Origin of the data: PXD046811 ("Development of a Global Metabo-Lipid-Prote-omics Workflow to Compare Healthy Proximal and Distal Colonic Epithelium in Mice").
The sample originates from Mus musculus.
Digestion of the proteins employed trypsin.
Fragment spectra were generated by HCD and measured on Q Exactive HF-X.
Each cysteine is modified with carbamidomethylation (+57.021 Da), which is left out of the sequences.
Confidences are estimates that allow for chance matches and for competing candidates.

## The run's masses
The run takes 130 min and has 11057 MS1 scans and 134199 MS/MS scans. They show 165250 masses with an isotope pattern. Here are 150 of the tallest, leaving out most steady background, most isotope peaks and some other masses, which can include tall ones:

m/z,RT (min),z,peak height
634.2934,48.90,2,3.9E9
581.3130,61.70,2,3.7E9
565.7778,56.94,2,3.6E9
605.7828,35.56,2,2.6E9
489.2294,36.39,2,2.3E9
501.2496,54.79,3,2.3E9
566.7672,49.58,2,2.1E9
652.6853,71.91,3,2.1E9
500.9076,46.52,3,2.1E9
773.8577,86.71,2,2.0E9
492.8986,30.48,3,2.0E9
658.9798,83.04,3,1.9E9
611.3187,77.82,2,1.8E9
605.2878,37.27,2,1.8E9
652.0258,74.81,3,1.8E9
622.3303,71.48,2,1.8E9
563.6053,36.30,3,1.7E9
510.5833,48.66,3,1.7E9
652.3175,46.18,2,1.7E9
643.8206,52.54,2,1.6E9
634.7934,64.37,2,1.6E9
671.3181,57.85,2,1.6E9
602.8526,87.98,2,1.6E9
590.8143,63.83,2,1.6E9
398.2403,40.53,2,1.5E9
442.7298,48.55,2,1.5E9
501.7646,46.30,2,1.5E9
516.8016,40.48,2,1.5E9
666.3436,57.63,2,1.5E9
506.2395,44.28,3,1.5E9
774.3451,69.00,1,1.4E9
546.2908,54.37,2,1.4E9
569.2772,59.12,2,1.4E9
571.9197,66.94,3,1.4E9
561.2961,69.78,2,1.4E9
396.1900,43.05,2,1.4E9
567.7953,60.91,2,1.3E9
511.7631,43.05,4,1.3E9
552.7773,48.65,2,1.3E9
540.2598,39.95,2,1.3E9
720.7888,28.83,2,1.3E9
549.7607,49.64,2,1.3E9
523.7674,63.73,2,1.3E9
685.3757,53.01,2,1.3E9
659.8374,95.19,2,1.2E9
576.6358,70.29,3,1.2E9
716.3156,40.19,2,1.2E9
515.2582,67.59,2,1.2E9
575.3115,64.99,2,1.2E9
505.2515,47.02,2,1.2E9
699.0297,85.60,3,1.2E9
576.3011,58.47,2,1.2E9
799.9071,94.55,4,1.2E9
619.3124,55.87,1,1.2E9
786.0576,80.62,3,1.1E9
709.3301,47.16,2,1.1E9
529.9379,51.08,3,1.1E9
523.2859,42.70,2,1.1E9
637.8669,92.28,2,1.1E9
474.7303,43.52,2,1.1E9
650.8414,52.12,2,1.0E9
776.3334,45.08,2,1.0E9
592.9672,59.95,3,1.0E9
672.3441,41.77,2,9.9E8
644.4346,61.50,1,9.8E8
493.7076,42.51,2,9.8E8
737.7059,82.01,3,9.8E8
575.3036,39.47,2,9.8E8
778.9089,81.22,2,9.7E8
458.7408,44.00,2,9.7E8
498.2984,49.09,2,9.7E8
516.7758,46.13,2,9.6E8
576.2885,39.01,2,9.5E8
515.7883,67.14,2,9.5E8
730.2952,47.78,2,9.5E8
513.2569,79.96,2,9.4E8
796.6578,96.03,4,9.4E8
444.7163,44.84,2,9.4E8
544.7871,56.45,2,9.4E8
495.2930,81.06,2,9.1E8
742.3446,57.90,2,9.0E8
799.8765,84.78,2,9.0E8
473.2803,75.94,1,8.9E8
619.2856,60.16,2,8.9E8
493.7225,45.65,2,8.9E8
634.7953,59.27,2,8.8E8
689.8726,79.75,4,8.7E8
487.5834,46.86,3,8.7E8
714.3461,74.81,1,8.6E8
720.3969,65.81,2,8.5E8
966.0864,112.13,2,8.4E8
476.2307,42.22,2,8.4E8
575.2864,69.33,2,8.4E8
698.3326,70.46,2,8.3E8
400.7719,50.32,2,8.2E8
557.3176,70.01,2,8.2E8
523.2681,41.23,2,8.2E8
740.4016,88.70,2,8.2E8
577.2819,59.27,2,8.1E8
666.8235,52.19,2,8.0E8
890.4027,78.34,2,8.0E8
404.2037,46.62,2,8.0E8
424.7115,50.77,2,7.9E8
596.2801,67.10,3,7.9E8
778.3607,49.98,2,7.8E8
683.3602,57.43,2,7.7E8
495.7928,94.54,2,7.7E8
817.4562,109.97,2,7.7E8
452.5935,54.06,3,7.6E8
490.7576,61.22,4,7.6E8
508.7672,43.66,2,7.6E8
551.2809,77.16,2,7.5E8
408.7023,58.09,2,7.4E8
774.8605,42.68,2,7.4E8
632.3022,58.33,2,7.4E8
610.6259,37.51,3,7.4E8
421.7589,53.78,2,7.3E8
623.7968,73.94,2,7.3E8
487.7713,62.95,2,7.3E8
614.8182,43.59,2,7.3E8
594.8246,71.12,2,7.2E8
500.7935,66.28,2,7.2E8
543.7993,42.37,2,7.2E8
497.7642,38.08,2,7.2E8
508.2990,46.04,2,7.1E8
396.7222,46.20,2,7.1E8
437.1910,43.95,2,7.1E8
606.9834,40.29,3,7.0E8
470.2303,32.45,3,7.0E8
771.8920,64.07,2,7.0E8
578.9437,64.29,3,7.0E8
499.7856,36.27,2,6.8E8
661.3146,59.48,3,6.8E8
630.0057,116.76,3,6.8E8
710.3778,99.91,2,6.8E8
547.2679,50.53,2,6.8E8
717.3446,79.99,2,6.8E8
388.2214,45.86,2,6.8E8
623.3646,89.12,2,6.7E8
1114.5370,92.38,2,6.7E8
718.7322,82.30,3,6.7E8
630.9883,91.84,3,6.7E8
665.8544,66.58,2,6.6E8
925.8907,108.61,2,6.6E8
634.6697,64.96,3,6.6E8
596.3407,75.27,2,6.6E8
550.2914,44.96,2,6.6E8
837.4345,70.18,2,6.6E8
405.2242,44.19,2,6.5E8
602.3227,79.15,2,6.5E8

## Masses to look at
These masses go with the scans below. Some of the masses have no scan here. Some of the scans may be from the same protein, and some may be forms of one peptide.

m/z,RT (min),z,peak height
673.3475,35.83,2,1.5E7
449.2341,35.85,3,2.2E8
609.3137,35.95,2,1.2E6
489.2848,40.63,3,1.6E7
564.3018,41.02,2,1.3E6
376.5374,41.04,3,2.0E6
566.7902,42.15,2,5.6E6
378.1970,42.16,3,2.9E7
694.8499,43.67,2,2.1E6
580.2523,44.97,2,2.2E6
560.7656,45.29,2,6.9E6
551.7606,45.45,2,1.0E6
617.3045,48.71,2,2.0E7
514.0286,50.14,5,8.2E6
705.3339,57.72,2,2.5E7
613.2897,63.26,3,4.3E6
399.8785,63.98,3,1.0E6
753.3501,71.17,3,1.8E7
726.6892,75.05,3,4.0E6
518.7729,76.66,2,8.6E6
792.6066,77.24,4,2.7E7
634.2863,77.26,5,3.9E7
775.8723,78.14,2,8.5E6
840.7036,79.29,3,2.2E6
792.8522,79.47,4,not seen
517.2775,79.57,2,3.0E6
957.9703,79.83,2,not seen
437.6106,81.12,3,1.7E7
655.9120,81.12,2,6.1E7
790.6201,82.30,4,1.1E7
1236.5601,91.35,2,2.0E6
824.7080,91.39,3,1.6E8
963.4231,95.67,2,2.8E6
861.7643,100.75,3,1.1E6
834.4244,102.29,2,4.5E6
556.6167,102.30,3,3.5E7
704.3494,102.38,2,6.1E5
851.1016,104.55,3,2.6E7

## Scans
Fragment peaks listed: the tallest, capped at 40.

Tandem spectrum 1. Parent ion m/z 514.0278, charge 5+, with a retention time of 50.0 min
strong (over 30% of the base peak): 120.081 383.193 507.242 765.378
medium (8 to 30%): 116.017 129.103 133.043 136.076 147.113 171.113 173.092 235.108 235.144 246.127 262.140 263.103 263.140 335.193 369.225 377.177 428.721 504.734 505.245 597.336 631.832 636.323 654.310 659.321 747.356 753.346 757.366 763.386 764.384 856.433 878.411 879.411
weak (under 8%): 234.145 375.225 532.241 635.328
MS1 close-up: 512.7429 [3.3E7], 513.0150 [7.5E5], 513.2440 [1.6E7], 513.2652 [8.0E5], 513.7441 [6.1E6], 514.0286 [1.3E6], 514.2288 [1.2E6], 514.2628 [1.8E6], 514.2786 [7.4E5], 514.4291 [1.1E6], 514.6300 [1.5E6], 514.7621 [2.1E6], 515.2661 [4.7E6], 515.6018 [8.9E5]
Assigned peaks: 147.113 y1; 335.193 y3; 507.242 y5; 654.310 y6; 659.321 b11^2+; 129.103 y1-H2O; 856.433 b7-NH3; 428.721 b7-NH3^2+; 120.081 immonium F; 133.043 immonium C(cam)
Candidate: LKDELHHSGWNTCSSCFGDSTK (0.60); other (0.40)
From: Methanethiol oxidase (Selenbp1, P17563) (or a close relative), if the peptide is right

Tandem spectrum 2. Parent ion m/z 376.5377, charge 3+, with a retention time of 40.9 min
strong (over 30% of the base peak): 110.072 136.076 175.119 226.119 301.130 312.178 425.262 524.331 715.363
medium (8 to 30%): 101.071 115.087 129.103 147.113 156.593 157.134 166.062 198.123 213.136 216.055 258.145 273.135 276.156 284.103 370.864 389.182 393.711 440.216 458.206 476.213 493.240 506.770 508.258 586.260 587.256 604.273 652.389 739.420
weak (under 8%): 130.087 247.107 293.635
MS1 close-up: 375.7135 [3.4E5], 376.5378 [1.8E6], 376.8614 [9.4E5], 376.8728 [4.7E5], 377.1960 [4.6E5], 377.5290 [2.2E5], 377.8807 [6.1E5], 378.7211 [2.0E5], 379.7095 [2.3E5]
Assigned peaks: 175.119 y1; 312.178 y2; 156.593 y2^2+; 425.262 y3; 213.136 y3^2+; 524.331 y4; 652.389 y5; 739.420 y6; 226.119 b2; 389.182 b3; 476.213 b4; 604.273 b5; 506.770 y8-H2O^2+; 458.206 b4-H2O; 586.260 b5-H2O; 198.123 a2; 370.864 parent-NH3^3+; 101.071 immonium Q; 110.072 immonium H; 136.076 immonium Y
Candidate: PQYSQVIHR (0.99)
From: Methanethiol oxidase (Selenbp1, P17563) (or a close relative)

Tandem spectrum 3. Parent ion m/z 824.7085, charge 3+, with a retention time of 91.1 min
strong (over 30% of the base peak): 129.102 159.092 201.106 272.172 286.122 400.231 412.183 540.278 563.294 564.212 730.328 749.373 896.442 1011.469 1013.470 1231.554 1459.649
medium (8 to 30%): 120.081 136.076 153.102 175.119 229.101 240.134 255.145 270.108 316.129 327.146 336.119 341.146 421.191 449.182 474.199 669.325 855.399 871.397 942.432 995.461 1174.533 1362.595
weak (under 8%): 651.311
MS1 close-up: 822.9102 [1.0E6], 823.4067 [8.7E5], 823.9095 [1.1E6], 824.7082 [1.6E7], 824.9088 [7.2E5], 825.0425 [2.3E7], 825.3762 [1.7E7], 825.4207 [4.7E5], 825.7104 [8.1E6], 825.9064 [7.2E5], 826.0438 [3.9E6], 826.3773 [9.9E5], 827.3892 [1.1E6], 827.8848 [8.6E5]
Assigned peaks: 175.119 y1; 272.172 y2; 400.231 y3; 563.294 y4; 749.373 y5; 896.442 y6; 1011.469 y7; 1174.533 y8; 1231.554 y9; 1362.595 y10; 1459.649 y11; 730.328 y11^2+; 474.199 b4; 871.397 b8; 942.432 b9; 1013.470 b10; 255.145 y2-NH3; 327.146 b3-H2O; 995.461 b10-H2O; 201.106 internal-PM-CO; 229.101 internal-PM; 240.134 internal-AAP; 270.108 internal-PGD; 286.122 internal-PMG; 316.129 internal-WE; 336.119 internal-GYD; 341.146 internal-PGDA; 412.183 internal-PGDAA; 449.182 internal-DFW; 564.212 internal-PMGYD; 120.081 immonium F; 136.076 immonium Y; 159.092 immonium W
Candidate: GTWEKPGDAAPMGYDFWYQPR (0.99)
From: Methanethiol oxidase (Selenbp1, P17563)

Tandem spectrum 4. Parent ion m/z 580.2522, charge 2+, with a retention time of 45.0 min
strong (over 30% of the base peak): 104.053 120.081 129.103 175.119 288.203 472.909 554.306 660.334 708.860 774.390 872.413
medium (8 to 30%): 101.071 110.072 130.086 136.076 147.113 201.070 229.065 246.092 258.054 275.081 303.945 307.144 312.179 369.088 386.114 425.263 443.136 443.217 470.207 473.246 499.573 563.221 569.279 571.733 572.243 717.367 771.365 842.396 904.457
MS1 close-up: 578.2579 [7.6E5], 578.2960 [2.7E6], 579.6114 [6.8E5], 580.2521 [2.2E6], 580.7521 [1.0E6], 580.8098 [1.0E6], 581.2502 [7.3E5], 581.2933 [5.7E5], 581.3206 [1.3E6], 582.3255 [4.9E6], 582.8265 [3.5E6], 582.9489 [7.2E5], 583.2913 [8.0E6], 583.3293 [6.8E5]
Assigned peaks: 175.119 y1; 312.179 y2; 425.263 y3; 554.306 y4; 717.367 y5; 774.390 y6; 443.217 y7^2+; 275.081 b2; 386.114 b3; 443.136 b4; 258.054 b2-NH3; 369.088 b3-NH3; 110.072 immonium H; 136.076 immonium Y
Candidate: CNQ(-nh3)GYELHR (0.75); other (0.25)
From: EGF-containing fibulin-like extracellular matrix protein 2 (Efemp2, Q9WVJ9), if the peptide is right

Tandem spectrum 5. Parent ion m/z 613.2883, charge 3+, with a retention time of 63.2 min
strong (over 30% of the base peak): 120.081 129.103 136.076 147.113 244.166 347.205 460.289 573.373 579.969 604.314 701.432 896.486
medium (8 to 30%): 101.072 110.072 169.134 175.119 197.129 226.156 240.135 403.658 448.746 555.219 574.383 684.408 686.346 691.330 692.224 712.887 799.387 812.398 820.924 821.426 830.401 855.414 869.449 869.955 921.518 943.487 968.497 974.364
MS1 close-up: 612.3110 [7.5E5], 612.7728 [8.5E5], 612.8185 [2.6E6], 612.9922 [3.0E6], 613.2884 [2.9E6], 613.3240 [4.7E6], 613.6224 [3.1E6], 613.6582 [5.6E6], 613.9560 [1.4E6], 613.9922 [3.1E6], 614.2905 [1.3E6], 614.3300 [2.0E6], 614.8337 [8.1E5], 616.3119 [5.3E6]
Assigned peaks: 175.119 y1; 347.205 y3; 460.289 y4; 573.373 y5; 701.432 y6; 921.518 y8; 692.224 b5; 974.364 b8; 684.408 y6-NH3; 101.072 immonium Q; 110.072 immonium H; 120.081 immonium F; 136.076 immonium Y
Candidate: FSCHCPQGYQLLATR (0.99)
From: EGF-containing fibulin-like extracellular matrix protein 2 (Efemp2, Q9WVJ9)

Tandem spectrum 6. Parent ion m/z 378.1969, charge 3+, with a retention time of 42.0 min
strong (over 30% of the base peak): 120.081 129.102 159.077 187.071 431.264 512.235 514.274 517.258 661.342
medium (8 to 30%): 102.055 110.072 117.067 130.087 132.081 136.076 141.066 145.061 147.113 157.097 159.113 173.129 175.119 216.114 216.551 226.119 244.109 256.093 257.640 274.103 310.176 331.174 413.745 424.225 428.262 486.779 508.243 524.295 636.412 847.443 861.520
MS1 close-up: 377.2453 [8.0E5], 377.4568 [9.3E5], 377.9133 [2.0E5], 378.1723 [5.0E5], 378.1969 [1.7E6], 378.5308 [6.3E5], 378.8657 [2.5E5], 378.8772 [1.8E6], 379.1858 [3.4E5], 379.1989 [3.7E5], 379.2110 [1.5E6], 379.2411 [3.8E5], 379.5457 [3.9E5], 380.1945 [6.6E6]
Assigned peaks: 175.119 y1; 514.274 y4; 257.640 y4^2+; 661.342 y5; 331.174 y5^2+; 847.443 y7; 424.225 y7^2+; 517.258 y9^2+; 157.097 b2; 129.102 a2; 256.093 internal-GES-H2O; 274.103 internal-GES; 102.055 immonium E; 110.072 immonium H; 120.081 immonium F
Candidate: VGESVFHTTR (0.99)
From: NADH dehydrogenase [ubiquinone] 1 alpha subcomplex subunit 13 (Ndufa13, Q9ERS2)

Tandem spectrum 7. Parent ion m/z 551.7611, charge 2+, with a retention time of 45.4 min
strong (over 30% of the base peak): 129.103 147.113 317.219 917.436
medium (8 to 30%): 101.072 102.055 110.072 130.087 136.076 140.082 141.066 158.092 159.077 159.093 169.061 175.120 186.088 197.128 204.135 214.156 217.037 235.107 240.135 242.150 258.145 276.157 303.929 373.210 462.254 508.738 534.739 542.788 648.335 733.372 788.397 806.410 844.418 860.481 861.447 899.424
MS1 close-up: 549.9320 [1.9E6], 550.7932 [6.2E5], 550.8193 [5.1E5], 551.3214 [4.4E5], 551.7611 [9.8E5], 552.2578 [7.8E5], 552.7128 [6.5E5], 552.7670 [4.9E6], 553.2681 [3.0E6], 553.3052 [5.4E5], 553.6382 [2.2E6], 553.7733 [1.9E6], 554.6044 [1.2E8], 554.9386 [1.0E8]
Assigned peaks: 147.113 y1; 276.157 y2; 462.254 y4; 648.335 y5; 806.410 y7; 917.436 y8; 186.088 b2; 129.103 y1-H2O; 130.087 y1-NH3; 258.145 y2-H2O; 788.397 y7-H2O; 899.424 y8-H2O; 169.061 b2-NH3; 158.092 a2; 102.055 immonium E; 159.093 immonium W
Candidate: NAE(-h2o)GTWSVEK (0.50); NAEGT(-h2o)WSVEK (0.40)
From: Methanethiol oxidase (Selenbp1, P17563)

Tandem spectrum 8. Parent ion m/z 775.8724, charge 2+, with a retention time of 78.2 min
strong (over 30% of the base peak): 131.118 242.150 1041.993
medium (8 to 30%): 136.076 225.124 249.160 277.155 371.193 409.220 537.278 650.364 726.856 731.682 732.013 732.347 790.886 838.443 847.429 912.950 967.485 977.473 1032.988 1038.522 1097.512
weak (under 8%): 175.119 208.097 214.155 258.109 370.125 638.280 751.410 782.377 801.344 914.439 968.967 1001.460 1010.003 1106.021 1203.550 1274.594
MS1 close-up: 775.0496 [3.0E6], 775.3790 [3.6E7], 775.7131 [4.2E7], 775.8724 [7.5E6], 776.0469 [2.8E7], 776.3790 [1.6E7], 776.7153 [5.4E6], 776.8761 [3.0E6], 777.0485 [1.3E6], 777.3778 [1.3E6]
Assigned peaks: 638.280 y5; 801.344 y6; 1001.460 y8; 1203.550 y10; 1274.594 y11; 277.155 b2; 249.160 a2; 136.076 immonium Y
Candidate: LYATTSLYSAW(diox)DK (0.35); other (0.65)
From: Methanethiol oxidase (Selenbp1, P17563), if the peptide is right

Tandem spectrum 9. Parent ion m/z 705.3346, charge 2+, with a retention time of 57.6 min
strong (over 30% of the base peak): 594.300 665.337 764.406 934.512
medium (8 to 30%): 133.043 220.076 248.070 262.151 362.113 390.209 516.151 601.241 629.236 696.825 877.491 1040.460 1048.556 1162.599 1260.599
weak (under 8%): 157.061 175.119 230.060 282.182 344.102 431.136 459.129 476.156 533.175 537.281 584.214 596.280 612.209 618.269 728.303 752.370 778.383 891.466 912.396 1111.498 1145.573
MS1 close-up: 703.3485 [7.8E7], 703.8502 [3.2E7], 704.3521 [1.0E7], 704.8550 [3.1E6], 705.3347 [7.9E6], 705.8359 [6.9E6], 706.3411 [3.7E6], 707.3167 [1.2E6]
Assigned peaks: 175.119 y1; 262.151 y2; 390.209 y3; 537.281 y4; 594.300 y5; 665.337 y6; 764.406 y7; 877.491 y8; 934.512 y9; 1048.556 y10; 1162.599 y11; 248.070 b2; 362.113 b3; 476.156 b4; 533.175 b5; 1145.573 y11-NH3; 230.060 b2-H2O; 344.102 b3-H2O; 459.129 b4-NH3; 516.151 b5-NH3; 629.236 b6-NH3; 728.303 b7-NH3; 133.043 a1; 220.076 a2; 696.825 parent-NH3^2+
Candidate: CSNNGLVAGFQSR (0.99)
From: Dermatopontin (Dpt, Q9QZZ6)

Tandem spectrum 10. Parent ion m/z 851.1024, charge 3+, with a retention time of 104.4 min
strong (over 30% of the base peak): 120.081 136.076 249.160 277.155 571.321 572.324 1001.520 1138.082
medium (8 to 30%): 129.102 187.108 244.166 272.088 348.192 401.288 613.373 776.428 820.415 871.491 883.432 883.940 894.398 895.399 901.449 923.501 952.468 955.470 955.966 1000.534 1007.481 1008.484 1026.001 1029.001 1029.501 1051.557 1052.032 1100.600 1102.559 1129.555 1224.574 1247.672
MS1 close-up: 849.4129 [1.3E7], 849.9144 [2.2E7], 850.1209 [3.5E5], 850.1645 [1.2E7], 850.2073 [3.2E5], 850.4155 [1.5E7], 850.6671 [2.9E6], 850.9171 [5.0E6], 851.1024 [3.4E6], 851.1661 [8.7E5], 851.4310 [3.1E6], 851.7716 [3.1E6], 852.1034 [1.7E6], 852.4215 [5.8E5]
Assigned peaks: 401.288 y3; 613.373 y5; 776.428 y6; 923.501 y7; 1051.557 y8; 901.449 y14^2+; 1001.520 y16^2+; 1052.032 y17^2+; 1102.559 y18^2+; 1138.082 y19^2+; 277.155 b2; 348.192 b3; 1129.555 y19-NH3^2+; 249.160 a2; 120.081 immonium F; 136.076 immonium Y
Candidate: LYATTSLYSAWDKQFYPDLIR (0.99)
From: Methanethiol oxidase (Selenbp1, P17563)

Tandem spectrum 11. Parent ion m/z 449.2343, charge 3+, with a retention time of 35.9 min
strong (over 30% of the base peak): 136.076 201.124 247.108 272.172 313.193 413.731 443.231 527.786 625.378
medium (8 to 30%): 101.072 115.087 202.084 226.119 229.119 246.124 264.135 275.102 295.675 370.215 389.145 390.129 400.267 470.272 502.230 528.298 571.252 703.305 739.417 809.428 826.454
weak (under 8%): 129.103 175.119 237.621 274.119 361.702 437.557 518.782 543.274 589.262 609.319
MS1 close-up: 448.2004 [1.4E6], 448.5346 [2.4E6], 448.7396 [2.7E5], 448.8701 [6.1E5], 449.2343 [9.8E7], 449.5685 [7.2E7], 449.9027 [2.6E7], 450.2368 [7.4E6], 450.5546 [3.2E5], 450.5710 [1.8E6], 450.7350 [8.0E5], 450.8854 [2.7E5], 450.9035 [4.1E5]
Assigned peaks: 175.119 y1; 272.172 y2; 400.267 y3; 625.378 y5; 313.193 y5^2+; 739.417 y6; 370.215 y6^2+; 826.454 y7; 413.731 y7^2+; 470.272 y8^2+; 527.786 y9^2+; 609.319 y10^2+; 361.702 y6-NH3^2+; 809.428 y7-NH3; 518.782 y9-H2O^2+; 274.119 b2-H2O; 275.102 b2-NH3; 389.145 b3-H2O; 390.129 b3-NH3; 502.230 b4-H2O; 589.262 b5-H2O; 703.305 b6-H2O; 101.072 a1; 264.135 a2; 443.231 parent-H2O^3+; 201.124 internal-IS; 202.084 internal-SN; 226.119 internal-PQ; 229.119 internal-DI; 136.076 immonium Y
Candidate: QYDISNPQKPR (0.99)
From: Methanethiol oxidase (Selenbp1, P17563) (or a close relative)

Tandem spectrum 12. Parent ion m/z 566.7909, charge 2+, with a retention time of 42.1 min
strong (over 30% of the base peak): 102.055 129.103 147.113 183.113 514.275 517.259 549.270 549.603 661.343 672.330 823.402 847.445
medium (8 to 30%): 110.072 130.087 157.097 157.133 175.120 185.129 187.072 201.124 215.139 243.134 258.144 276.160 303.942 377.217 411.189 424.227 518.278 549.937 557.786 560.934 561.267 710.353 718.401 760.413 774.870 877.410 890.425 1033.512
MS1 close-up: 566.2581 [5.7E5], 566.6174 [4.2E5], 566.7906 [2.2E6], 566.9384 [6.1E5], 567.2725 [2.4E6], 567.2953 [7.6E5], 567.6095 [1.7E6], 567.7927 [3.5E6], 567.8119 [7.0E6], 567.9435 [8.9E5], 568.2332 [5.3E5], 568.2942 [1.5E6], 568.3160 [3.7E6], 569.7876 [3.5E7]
The same neutral mass as scan 6, in a different charge state and at about the same time. The peaks in common include scan 6's b2, y1, y4, y5, y7, y7^2+ and y9^2+.
Assigned peaks: 175.120 y1; 377.217 y3; 514.275 y4; 661.343 y5; 760.413 y6; 847.445 y7; 424.227 y7^2+; 1033.512 y9; 517.259 y9^2+; 157.097 b2; 129.103 a2; 258.144 a3; 557.786 parent-H2O^2+; 187.072 internal-GE; 102.055 immonium E; 110.072 immonium H
Candidate: VGESVFHTTR (0.99)
From: NADH dehydrogenase [ubiquinone] 1 alpha subcomplex subunit 13 (Ndufa13, Q9ERS2)

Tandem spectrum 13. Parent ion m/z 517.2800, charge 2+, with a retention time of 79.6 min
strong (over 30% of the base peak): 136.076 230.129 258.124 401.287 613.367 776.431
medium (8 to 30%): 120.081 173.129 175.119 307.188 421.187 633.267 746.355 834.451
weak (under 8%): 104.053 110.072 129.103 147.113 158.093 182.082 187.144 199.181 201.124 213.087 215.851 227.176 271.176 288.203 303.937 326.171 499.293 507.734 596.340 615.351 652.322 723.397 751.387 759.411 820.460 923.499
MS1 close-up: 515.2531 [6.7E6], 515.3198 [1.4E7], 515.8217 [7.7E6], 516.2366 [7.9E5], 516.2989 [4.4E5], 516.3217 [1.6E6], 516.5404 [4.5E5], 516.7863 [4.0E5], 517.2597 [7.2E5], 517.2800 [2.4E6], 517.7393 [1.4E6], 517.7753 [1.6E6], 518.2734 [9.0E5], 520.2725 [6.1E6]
Assigned peaks: none made
Candidate: not identified

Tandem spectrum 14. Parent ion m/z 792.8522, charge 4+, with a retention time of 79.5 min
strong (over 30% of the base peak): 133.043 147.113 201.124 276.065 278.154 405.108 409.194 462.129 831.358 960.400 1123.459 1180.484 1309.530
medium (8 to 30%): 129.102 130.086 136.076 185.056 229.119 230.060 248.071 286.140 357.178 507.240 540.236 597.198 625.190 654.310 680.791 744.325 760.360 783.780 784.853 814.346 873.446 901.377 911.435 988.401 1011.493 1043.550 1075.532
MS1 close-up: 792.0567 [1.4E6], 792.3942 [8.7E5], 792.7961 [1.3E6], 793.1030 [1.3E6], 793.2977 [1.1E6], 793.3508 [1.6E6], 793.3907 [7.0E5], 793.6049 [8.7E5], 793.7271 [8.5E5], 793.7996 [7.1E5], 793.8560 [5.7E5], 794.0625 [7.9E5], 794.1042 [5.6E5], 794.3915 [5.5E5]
Assigned peaks: 147.113 y1; 507.240 y5; 654.310 y6; 814.346 y7; 901.377 y8; 988.401 y9; 129.102 y1-H2O; 130.086 y1-NH3; 133.043 immonium C(cam); 136.076 immonium Y
Candidate: LPMPYLKDELHHSGWN(deam)TCSSCFGDSTK (0.45); LPMPYLKDELHHSGWNTCSSCFGDSTK isolated at M+1 (0.05); other (0.50)
From: Methanethiol oxidase (Selenbp1, P17563) (or a close relative), if the peptide is right

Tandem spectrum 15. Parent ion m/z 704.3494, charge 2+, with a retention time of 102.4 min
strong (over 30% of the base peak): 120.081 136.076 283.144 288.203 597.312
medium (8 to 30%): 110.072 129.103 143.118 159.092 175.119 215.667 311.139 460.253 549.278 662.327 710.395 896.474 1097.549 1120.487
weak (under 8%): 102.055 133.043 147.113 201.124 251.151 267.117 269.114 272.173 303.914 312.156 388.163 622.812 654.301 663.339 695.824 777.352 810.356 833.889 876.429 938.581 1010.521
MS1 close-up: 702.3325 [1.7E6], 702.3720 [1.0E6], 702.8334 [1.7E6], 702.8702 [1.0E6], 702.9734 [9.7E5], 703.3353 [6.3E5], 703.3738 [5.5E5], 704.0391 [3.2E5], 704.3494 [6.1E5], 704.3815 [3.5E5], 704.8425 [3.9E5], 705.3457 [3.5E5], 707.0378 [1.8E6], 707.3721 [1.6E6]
Assigned peaks: 175.119 y1; 288.203 y2; 460.253 y4; 597.312 y5; 710.395 y6; 896.474 y7; 1010.521 y8; 1097.549 y9; 549.278 y9^2+; 622.812 y10^2+; 311.139 b2; 1120.487 b9; 283.144 a2; 251.151 internal-LH; 388.163 internal-SNW; 110.072 immonium H; 120.081 immonium F; 136.076 immonium Y; 159.092 immonium W
Candidate: YFSNWLHGDIR (0.99)
From: Methanethiol oxidase (Selenbp1, P17563) (or a close relative)

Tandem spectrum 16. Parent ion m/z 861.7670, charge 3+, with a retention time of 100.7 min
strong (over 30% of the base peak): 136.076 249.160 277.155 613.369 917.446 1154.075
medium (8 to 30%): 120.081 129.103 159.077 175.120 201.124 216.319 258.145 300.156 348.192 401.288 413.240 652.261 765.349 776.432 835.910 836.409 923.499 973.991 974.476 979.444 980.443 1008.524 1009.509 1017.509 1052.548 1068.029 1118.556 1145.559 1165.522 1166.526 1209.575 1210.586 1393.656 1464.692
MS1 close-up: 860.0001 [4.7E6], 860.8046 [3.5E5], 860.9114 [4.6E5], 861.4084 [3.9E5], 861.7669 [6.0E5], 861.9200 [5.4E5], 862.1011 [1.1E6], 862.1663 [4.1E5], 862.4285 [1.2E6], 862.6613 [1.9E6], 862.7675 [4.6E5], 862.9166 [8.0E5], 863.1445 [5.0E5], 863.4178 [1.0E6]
Against scan 10, the neutral mass is about 31.99 Da heavier. Recurring here: scan 10's b2, b3, y3, y5, y6 and y7. Shifted by that mass, divided by the ion's charge: that scan's y14^2+ to 917.446, y16^2+ to 1017.509, y17^2+ to 1068.029, y18^2+ to 1118.556, y19^2+ to 1154.075.
Assigned peaks: 175.120 y1; 401.288 y3; 613.369 y5; 776.432 y6; 923.499 y7; 835.910 y13^2+; 917.446 y14^2+; 973.991 y15^2+; 1017.509 y16^2+; 1068.029 y17^2+; 1118.556 y18^2+; 1154.075 y19^2+; 277.155 b2; 348.192 b3; 1145.559 y19-NH3^2+; 249.160 a2; 159.077 internal-SA; 201.124 internal-SL; 120.081 immonium F; 136.076 immonium Y; 836.409 y13^2+ isotope
Candidate: LYATTSLYSAW(diox)DKQFYPDLIR (0.80); other (0.20)
From: Methanethiol oxidase (Selenbp1, P17563), if the peptide is right

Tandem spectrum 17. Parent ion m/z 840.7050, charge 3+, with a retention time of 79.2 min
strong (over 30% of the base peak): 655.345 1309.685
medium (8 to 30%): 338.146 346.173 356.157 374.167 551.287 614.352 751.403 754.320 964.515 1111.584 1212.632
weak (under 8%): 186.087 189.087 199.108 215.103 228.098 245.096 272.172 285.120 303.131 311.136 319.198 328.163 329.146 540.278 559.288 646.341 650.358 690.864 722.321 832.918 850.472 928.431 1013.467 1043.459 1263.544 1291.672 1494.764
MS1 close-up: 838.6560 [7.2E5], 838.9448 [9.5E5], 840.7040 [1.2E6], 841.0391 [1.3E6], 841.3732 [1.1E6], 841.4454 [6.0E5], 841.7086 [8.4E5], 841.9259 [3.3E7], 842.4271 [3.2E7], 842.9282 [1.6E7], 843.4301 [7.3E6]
Assigned peaks: 272.172 y2; 928.431 y6; 1043.459 y7; 1263.544 y9; 754.320 y11^2+; 1013.467 b10; 722.321 y11-CH4SO^2+
Candidate: GTWEKPGDAAPM(ox)GYDFW(diox)YQPR (0.30); GTWEKPGDAAP(ox)MGYDFW(diox)YQPR (0.10); other (0.60)
From: Methanethiol oxidase (Selenbp1, P17563), if the peptide is right

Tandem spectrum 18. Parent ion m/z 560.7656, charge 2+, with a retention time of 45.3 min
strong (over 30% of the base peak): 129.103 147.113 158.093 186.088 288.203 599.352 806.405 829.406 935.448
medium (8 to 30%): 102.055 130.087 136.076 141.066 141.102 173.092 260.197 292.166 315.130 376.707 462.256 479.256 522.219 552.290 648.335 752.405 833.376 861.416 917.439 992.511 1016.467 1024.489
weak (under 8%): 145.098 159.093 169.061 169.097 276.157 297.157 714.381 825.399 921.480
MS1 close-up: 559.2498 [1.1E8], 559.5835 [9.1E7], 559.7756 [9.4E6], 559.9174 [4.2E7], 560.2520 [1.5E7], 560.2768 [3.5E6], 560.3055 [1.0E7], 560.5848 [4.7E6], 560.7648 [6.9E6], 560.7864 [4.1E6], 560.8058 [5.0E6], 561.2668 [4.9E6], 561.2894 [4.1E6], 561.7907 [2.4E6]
Assigned peaks: 147.113 y1; 276.157 y2; 462.256 y4; 648.335 y5; 806.405 y7; 935.448 y8; 186.088 b2; 315.130 b3; 129.103 y1-H2O; 130.087 y1-NH3; 917.439 y8-H2O; 169.061 b2-NH3; 158.093 a2; 102.055 immonium E; 159.093 immonium W
Candidate: NAEGTWSVEK (0.99)
From: Methanethiol oxidase (Selenbp1, P17563)
Probable second peptide in the scan: YKDDPVDLR [z=2] - 288.203 y2; 292.166 b2; 522.219 b4; 599.352 y5; 714.381 y6; 829.406 y7

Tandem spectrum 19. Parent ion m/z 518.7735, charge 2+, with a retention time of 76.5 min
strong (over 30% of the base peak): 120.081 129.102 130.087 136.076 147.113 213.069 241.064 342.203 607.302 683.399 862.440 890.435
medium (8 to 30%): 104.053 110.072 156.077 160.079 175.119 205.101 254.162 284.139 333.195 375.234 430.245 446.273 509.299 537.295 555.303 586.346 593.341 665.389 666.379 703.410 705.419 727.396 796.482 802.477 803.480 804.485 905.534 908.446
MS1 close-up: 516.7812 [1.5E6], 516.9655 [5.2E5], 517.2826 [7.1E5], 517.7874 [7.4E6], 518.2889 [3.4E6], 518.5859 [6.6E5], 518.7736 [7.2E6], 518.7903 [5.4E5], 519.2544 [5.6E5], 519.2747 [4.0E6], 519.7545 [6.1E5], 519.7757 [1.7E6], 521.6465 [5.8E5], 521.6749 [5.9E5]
Assigned peaks: none made
Candidate: no reliable match

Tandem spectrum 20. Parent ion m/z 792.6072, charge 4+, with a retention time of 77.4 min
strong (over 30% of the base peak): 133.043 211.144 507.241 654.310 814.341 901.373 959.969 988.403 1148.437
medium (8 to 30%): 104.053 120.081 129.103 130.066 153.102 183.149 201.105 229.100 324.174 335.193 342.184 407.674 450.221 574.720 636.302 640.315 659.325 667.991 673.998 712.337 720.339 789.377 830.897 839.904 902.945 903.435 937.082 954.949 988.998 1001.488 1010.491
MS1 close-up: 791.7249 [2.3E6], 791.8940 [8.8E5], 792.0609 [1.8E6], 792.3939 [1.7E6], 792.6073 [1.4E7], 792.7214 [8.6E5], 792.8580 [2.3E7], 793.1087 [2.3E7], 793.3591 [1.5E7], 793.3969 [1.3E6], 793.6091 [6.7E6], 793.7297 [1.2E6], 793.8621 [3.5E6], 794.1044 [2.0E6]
Assigned peaks: 335.193 y3; 450.221 y4; 507.241 y5; 654.310 y6; 814.341 y7; 407.674 y7^2+; 901.373 y8; 988.403 y9; 1148.437 y10; 574.720 y10^2+; 211.144 b2; 342.184 b3; 902.945 b15^2+; 959.969 b16^2+; 640.315 b16^3+; 1010.491 b17^2+; 673.998 b17^3+; 129.103 y1-H2O; 636.302 y6-H2O; 324.174 b3-H2O; 1001.488 b17-H2O^2+; 183.149 a2; 201.105 internal-PM-CO; 229.100 internal-PM; 104.053 immonium M; 120.081 immonium F; 133.043 immonium C(cam)
Candidate: LPMPYLKDELHHSGWNTCSSCFGDSTK (0.90)
From: Methanethiol oxidase (Selenbp1, P17563) (or a close relative)

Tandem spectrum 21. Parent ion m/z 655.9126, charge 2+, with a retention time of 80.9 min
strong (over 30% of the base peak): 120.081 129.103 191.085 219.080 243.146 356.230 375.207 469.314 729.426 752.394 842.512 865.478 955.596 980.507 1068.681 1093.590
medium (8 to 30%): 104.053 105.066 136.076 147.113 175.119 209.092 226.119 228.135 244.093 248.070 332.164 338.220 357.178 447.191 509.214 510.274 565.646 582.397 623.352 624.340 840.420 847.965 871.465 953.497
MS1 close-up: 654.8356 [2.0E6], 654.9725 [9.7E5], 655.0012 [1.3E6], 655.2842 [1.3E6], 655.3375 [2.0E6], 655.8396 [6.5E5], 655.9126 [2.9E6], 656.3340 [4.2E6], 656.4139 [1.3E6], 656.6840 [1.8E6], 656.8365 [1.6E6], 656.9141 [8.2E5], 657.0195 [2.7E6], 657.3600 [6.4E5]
Assigned peaks: 175.119 y1; 729.426 y7; 842.512 y8; 955.596 y9; 1068.681 y10; 243.146 b2; 356.230 b3; 469.314 b4; 582.397 b5; 226.119 b2-NH3; 338.220 b3-H2O
Candidate: NKLILPGLISSR (0.90)
From: Methanethiol oxidase (Selenbp1, P17563) (or a close relative)
Probable second peptide in the scan: M(ox)ALDIEIATYR [z=2] - 219.080 b2; 332.164 b3; 447.191 b4; 623.352 y5; 752.394 y6; 865.478 y7; 980.507 y8; 1093.590 y9

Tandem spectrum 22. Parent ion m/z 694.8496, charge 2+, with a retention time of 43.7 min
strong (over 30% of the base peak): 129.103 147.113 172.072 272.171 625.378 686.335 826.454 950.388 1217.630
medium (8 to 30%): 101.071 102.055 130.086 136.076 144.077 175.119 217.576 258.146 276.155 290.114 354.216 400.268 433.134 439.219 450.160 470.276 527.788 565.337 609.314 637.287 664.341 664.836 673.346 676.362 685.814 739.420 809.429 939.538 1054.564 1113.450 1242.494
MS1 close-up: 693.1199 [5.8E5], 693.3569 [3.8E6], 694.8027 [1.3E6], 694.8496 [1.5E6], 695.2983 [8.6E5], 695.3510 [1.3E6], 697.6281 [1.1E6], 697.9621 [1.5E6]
Against scan 11, this peptide measures about 43.00 Da heavier. Shared peaks include that scan's y2, y3, y5, y6, y7, y8^2+, y9^2+ and y10^2+.
Assigned peaks: 175.119 y1; 272.171 y2; 400.268 y3; 625.378 y5; 739.420 y6; 826.454 y7; 939.538 y8; 470.276 y8^2+; 1054.564 y9; 527.788 y9^2+; 1217.630 y10; 609.314 y10^2+; 172.072 b1; 450.160 b3; 809.429 y7-NH3; 433.134 b3-NH3; 144.077 a1; 686.335 parent-NH3^2+; 354.216 internal-PQK; 101.071 immonium Q; 136.076 immonium Y
Candidate: (carb)-QYDISNPQKPR (0.80); other (0.20)
From: Methanethiol oxidase (Selenbp1, P17563) (or a close relative), if the peptide is right

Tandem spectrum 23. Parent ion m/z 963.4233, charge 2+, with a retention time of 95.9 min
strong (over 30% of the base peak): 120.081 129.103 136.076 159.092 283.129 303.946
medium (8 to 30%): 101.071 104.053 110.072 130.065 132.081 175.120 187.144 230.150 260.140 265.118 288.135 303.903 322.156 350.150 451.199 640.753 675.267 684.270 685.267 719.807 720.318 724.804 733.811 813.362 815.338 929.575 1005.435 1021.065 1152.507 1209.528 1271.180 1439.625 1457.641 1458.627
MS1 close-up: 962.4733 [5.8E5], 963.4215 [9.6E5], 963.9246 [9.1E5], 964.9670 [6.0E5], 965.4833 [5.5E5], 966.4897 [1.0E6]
Assigned peaks: 283.129 y2; 230.150 b2; 1005.435 b9; 1152.507 b10; 1209.528 b11; 1457.641 b13; 265.118 y2-H2O; 451.199 y3-H2O; 1439.625 b13-H2O; 720.318 b13-H2O^2+; 813.362 b14-H2O^2+; 260.140 internal-TW-CO; 288.135 internal-TW; 322.156 internal-WY-CO; 350.150 internal-WY; 104.053 immonium M; 120.081 immonium F; 136.076 immonium Y; 159.092 immonium W
Candidate: TKEEMSNANFGFTWYT (0.90)
From: NADH dehydrogenase [ubiquinone] 1 alpha subcomplex subunit 13 (Ndufa13, Q9ERS2)

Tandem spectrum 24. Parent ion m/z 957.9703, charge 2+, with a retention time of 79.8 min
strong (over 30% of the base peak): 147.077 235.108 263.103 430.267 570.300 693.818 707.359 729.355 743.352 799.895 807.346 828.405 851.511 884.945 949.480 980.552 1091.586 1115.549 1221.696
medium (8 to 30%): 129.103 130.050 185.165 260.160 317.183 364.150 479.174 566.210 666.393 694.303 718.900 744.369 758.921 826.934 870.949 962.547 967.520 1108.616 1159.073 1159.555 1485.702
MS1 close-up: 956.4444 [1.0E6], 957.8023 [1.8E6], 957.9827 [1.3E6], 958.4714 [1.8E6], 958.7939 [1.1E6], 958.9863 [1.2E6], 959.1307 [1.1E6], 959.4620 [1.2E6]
Assigned peaks: 1115.549 y9; 884.945 y15-NH3^2+
Candidate: ESSPRSRPKDDLDQER (0.60); other (0.40)
From: Nuclear speckle splicing regulatory protein 1 (Nsrp1, Q5NCR9), if the peptide is right

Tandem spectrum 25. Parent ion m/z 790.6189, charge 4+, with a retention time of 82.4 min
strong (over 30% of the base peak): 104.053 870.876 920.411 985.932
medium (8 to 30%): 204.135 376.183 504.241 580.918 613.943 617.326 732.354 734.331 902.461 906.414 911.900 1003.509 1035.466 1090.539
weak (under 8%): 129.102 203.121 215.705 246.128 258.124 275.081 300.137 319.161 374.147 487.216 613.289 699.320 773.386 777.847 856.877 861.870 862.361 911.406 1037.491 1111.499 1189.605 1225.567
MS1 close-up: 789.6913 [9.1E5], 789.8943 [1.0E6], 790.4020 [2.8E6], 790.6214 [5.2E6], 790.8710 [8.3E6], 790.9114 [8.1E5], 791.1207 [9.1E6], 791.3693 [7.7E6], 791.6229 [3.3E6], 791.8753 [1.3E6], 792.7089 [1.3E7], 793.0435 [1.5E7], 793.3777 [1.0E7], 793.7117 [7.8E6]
Assigned peaks: 204.135 y2; 319.161 y3; 376.183 y4; 504.241 y5; 617.326 y6; 732.354 y7; 902.461 y9; 1003.509 y10; 1090.539 y11; 1189.605 y12; 275.081 b2; 374.147 b3; 734.331 b13^2+; 777.847 b14^2+; 870.876 b16^2+; 580.918 b16^3+; 920.411 b17^2+; 613.943 b17^3+; 985.932 b18^2+; 1035.466 b19^2+; 129.102 y1-H2O; 487.216 y5-NH3; 861.870 b16-H2O^2+; 862.361 b16-NH3^2+; 911.406 b17-H2O^2+; 911.900 b17-NH3^2+; 104.053 immonium M
Candidate: CNVSSLHTSHCLASGEVMVSTLGDLQGN(deam)GK (0.98)
From: Methanethiol oxidase (Selenbp1, P17563)

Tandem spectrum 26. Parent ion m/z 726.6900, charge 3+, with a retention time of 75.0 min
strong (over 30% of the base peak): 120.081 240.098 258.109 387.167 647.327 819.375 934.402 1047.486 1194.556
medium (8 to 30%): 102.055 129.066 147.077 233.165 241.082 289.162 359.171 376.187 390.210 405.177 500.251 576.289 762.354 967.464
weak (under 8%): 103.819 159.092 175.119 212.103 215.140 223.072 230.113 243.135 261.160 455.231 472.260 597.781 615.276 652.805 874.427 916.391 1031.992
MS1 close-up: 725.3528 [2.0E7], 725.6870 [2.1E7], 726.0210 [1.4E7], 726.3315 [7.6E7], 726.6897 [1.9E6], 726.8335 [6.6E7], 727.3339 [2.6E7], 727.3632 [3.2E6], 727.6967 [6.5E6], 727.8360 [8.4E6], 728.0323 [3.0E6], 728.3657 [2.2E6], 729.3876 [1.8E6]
Assigned peaks: none made
Candidate: no peptide assigned
Several fragments fit a peptide of similar m/z: EQFLDGDAWTNR [z=2] - 175.119 y1; 258.109 b2; 289.162 y2; 390.210 y3; 405.177 b3; 576.289 y4; 647.327 y5; 762.354 y6; 819.375 y7; 934.402 y8; 1047.486 y9; 1194.556 y10

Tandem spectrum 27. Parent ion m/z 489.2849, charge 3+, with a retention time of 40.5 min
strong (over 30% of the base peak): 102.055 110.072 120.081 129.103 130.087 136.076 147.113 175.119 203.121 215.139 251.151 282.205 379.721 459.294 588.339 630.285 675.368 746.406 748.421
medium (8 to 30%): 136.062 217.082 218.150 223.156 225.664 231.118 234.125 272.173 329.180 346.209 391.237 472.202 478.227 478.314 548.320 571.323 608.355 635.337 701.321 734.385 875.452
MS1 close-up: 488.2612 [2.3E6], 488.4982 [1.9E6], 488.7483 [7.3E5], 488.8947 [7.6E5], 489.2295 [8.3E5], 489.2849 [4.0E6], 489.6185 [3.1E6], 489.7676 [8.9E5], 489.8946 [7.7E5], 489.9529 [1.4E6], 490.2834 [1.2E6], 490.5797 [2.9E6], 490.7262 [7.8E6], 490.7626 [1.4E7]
Assigned peaks: 147.113 y1; 218.150 y2; 346.209 y3; 459.294 y4; 588.339 y5; 675.368 y6; 746.406 y7; 875.452 y8; 608.355 y11^2+; 251.151 b2; 478.314 b4; 129.103 y1-H2O; 130.087 y1-NH3; 329.180 y3-NH3; 223.156 a2; 217.082 internal-SE; 102.055 immonium E; 110.072 immonium H
Candidate: LHKVIEASEIQAK (0.99)
From: Methanethiol oxidase (Selenbp1, P17563) (or a close relative)

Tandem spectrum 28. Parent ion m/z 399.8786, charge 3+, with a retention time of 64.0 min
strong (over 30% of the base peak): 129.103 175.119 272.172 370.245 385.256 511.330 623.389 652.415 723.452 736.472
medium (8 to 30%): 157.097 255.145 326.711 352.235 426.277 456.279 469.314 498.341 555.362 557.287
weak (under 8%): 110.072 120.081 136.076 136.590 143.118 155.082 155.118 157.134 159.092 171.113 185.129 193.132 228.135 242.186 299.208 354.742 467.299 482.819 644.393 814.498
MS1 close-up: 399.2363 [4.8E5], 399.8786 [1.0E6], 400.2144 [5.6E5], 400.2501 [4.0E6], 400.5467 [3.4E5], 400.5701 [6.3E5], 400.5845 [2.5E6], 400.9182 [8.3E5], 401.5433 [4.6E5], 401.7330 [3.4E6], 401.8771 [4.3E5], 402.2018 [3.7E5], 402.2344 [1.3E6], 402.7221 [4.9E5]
Assigned peaks: 557.287 y5; 129.103 y1-H2O; 110.072 immonium H; 159.092 immonium W
Candidate: QAAAWLAAMHK (0.60); other (0.40)
From: Zinc finger FYVE domain-containing protein 21 (Zfyve21, Q8VCM3), if the peptide is right

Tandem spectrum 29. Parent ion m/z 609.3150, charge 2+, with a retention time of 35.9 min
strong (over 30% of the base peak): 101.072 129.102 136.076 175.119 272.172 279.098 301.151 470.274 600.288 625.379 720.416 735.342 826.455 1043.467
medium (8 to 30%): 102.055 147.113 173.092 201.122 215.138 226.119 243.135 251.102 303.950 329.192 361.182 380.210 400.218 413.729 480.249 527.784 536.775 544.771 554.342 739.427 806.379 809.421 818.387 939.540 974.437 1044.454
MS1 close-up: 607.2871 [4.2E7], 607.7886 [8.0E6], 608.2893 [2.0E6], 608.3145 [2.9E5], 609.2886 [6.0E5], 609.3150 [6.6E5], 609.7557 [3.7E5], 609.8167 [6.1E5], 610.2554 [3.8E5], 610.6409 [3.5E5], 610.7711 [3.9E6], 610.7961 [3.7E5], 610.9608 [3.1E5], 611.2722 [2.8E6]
Against scan 11, the neutral mass is about 128.07 Da lighter. Recurring here: that scan's y1, y2, y5, y6, y7, y7^2+, y8^2+ and y9^2+.
Assigned peaks: 175.119 y1; 272.172 y2; 625.379 y5; 739.427 y6; 826.455 y7; 413.729 y7^2+; 939.540 y8; 470.274 y8^2+; 527.784 y9^2+; 279.098 b2; 809.421 y7-NH3; 251.102 a2; 201.122 internal-IS; 226.119 internal-PQ; 101.072 immonium Q; 136.076 immonium Y
Candidate: YDISNPQKPR (0.99)
From: Methanethiol oxidase (Selenbp1, P17563) (or a close relative)

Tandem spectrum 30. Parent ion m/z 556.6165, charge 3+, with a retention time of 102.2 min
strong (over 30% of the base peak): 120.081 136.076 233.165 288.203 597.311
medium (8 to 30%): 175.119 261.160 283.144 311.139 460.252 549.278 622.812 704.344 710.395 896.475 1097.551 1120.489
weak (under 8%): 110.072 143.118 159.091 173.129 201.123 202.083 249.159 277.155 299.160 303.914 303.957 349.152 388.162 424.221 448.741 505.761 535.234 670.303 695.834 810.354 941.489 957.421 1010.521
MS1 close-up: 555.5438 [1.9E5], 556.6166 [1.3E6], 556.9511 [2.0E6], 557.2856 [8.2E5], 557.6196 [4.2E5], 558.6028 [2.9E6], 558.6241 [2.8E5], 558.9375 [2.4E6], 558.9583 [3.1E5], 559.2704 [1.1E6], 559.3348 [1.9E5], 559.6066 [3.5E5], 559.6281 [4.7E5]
Compared with scan 15, this peptide measures about 260.14 Da heavier. Shared peaks include scan 15's y4, y5, y6, y7, y8, y9, y9^2+ and y10^2+.
Assigned peaks: 175.119 y1; 288.203 y2; 460.252 y4; 597.311 y5; 299.160 y5^2+; 710.395 y6; 896.475 y7; 448.741 y7^2+; 1010.521 y8; 505.761 y8^2+; 1097.551 y9; 549.278 y9^2+; 622.812 y10^2+; 704.344 y11^2+; 261.160 b2; 424.221 b3; 695.834 y11-NH3^2+; 233.165 a2; 202.083 internal-SN; 249.159 internal-LY-CO; 277.155 internal-LY; 283.144 internal-YF-CO; 311.139 internal-YF; 349.152 internal-FSN; 388.162 internal-SNW; 535.234 internal-FSNW; 110.072 immonium H; 120.081 immonium F; 136.076 immonium Y; 159.091 immonium W
Candidate: FLYFSNWLHGDIR (0.99)
From: Methanethiol oxidase (Selenbp1, P17563) (or a close relative)

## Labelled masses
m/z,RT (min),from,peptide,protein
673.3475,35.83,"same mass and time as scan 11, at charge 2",QYDISNPQKPR,Selenbp1 (or a close relative)
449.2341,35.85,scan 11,QYDISNPQKPR,Selenbp1 (or a close relative)
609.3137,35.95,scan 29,YDISNPQKPR,Selenbp1 (or a close relative)
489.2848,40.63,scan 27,LHKVIEASEIQAK,Selenbp1 (or a close relative)
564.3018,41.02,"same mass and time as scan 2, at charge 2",PQYSQVIHR,Selenbp1 (or a close relative)
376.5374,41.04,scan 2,PQYSQVIHR,Selenbp1 (or a close relative)
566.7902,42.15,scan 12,VGESVFHTTR,Ndufa13
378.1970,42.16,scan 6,VGESVFHTTR,Ndufa13
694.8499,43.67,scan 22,(carb)-QYDISNPQKPR (uncertain),"Selenbp1 (or a close relative), if the peptide is right"
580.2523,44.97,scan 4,CNQ(-nh3)GYELHR (uncertain),"Efemp2, if the peptide is right"
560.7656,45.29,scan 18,NAEGTWSVEK,Selenbp1
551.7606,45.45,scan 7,NAE(-h2o)GTWSVEK (site uncertain),Selenbp1
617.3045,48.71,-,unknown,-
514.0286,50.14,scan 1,LKDELHHSGWNTCSSCFGDSTK (uncertain),"Selenbp1 (or a close relative), if the peptide is right"
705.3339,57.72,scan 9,CSNNGLVAGFQSR,Dpt
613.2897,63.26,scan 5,FSCHCPQGYQLLATR,Efemp2
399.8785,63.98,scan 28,QAAAWLAAMHK (uncertain),"Zfyve21, if the peptide is right"
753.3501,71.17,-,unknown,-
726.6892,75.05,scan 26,unknown,-
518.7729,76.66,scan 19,unknown,-
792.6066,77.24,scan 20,LPMPYLKDELHHSGWNTCSSCFGDSTK,Selenbp1 (or a close relative)
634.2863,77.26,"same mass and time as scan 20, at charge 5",LPMPYLKDELHHSGWNTCSSCFGDSTK,Selenbp1 (or a close relative)
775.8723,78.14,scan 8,LYATTSLYSAW(diox)DK (only a guess),"Selenbp1, if the peptide is right"
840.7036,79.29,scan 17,GTWEKPGDAAPM(ox)GYDFW(diox)YQPR (only a guess),"Selenbp1, if the peptide is right"
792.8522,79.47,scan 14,LPMPYLKDELHHSGWN(deam)TCSSCFGDSTK (only a guess),"Selenbp1 (or a close relative), if the peptide is right"
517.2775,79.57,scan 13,unknown,-
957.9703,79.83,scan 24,ESSPRSRPKDDLDQER (uncertain),"Nsrp1, if the peptide is right"
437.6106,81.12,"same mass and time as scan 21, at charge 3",NKLILPGLISSR,Selenbp1 (or a close relative)
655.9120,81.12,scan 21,NKLILPGLISSR,Selenbp1 (or a close relative)
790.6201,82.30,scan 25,CNVSSLHTSHCLASGEVMVSTLGDLQGN(deam)GK,Selenbp1
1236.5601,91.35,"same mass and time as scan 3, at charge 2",GTWEKPGDAAPMGYDFWYQPR,Selenbp1
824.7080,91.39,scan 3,GTWEKPGDAAPMGYDFWYQPR,Selenbp1
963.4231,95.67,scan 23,TKEEMSNANFGFTWYT,Ndufa13
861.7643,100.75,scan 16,LYATTSLYSAW(diox)DKQFYPDLIR (uncertain),"Selenbp1, if the peptide is right"
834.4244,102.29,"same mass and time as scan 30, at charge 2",FLYFSNWLHGDIR,Selenbp1 (or a close relative)
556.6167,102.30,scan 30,FLYFSNWLHGDIR,Selenbp1 (or a close relative)
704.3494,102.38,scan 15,YFSNWLHGDIR,Selenbp1 (or a close relative)
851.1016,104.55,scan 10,LYATTSLYSAWDKQFYPDLIR,Selenbp1

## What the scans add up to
- Scans 2, 3, 7, 10, 11, 15, 18, 20, 21, 25, 27, 29 and 30: 12 peptides of Methanethiol oxidase (Selenbp1, P17563). These scans cover residues 54-89, 92-103, 118-160, 175-195, 280-289, 321-344 and 399-419 of its 472 residues. 8 of the peptides could also come from a close relative. Scans 1, 8, 14, 16, 17 and 22 may belong here too.
- Scans 6, 12 and 23: 2 peptides of NADH dehydrogenase [ubiquinone] 1 alpha subcomplex subunit 13 (Ndufa13, Q9ERS2). These scans cover residues 106-115 and 129-144 of its 144 residues.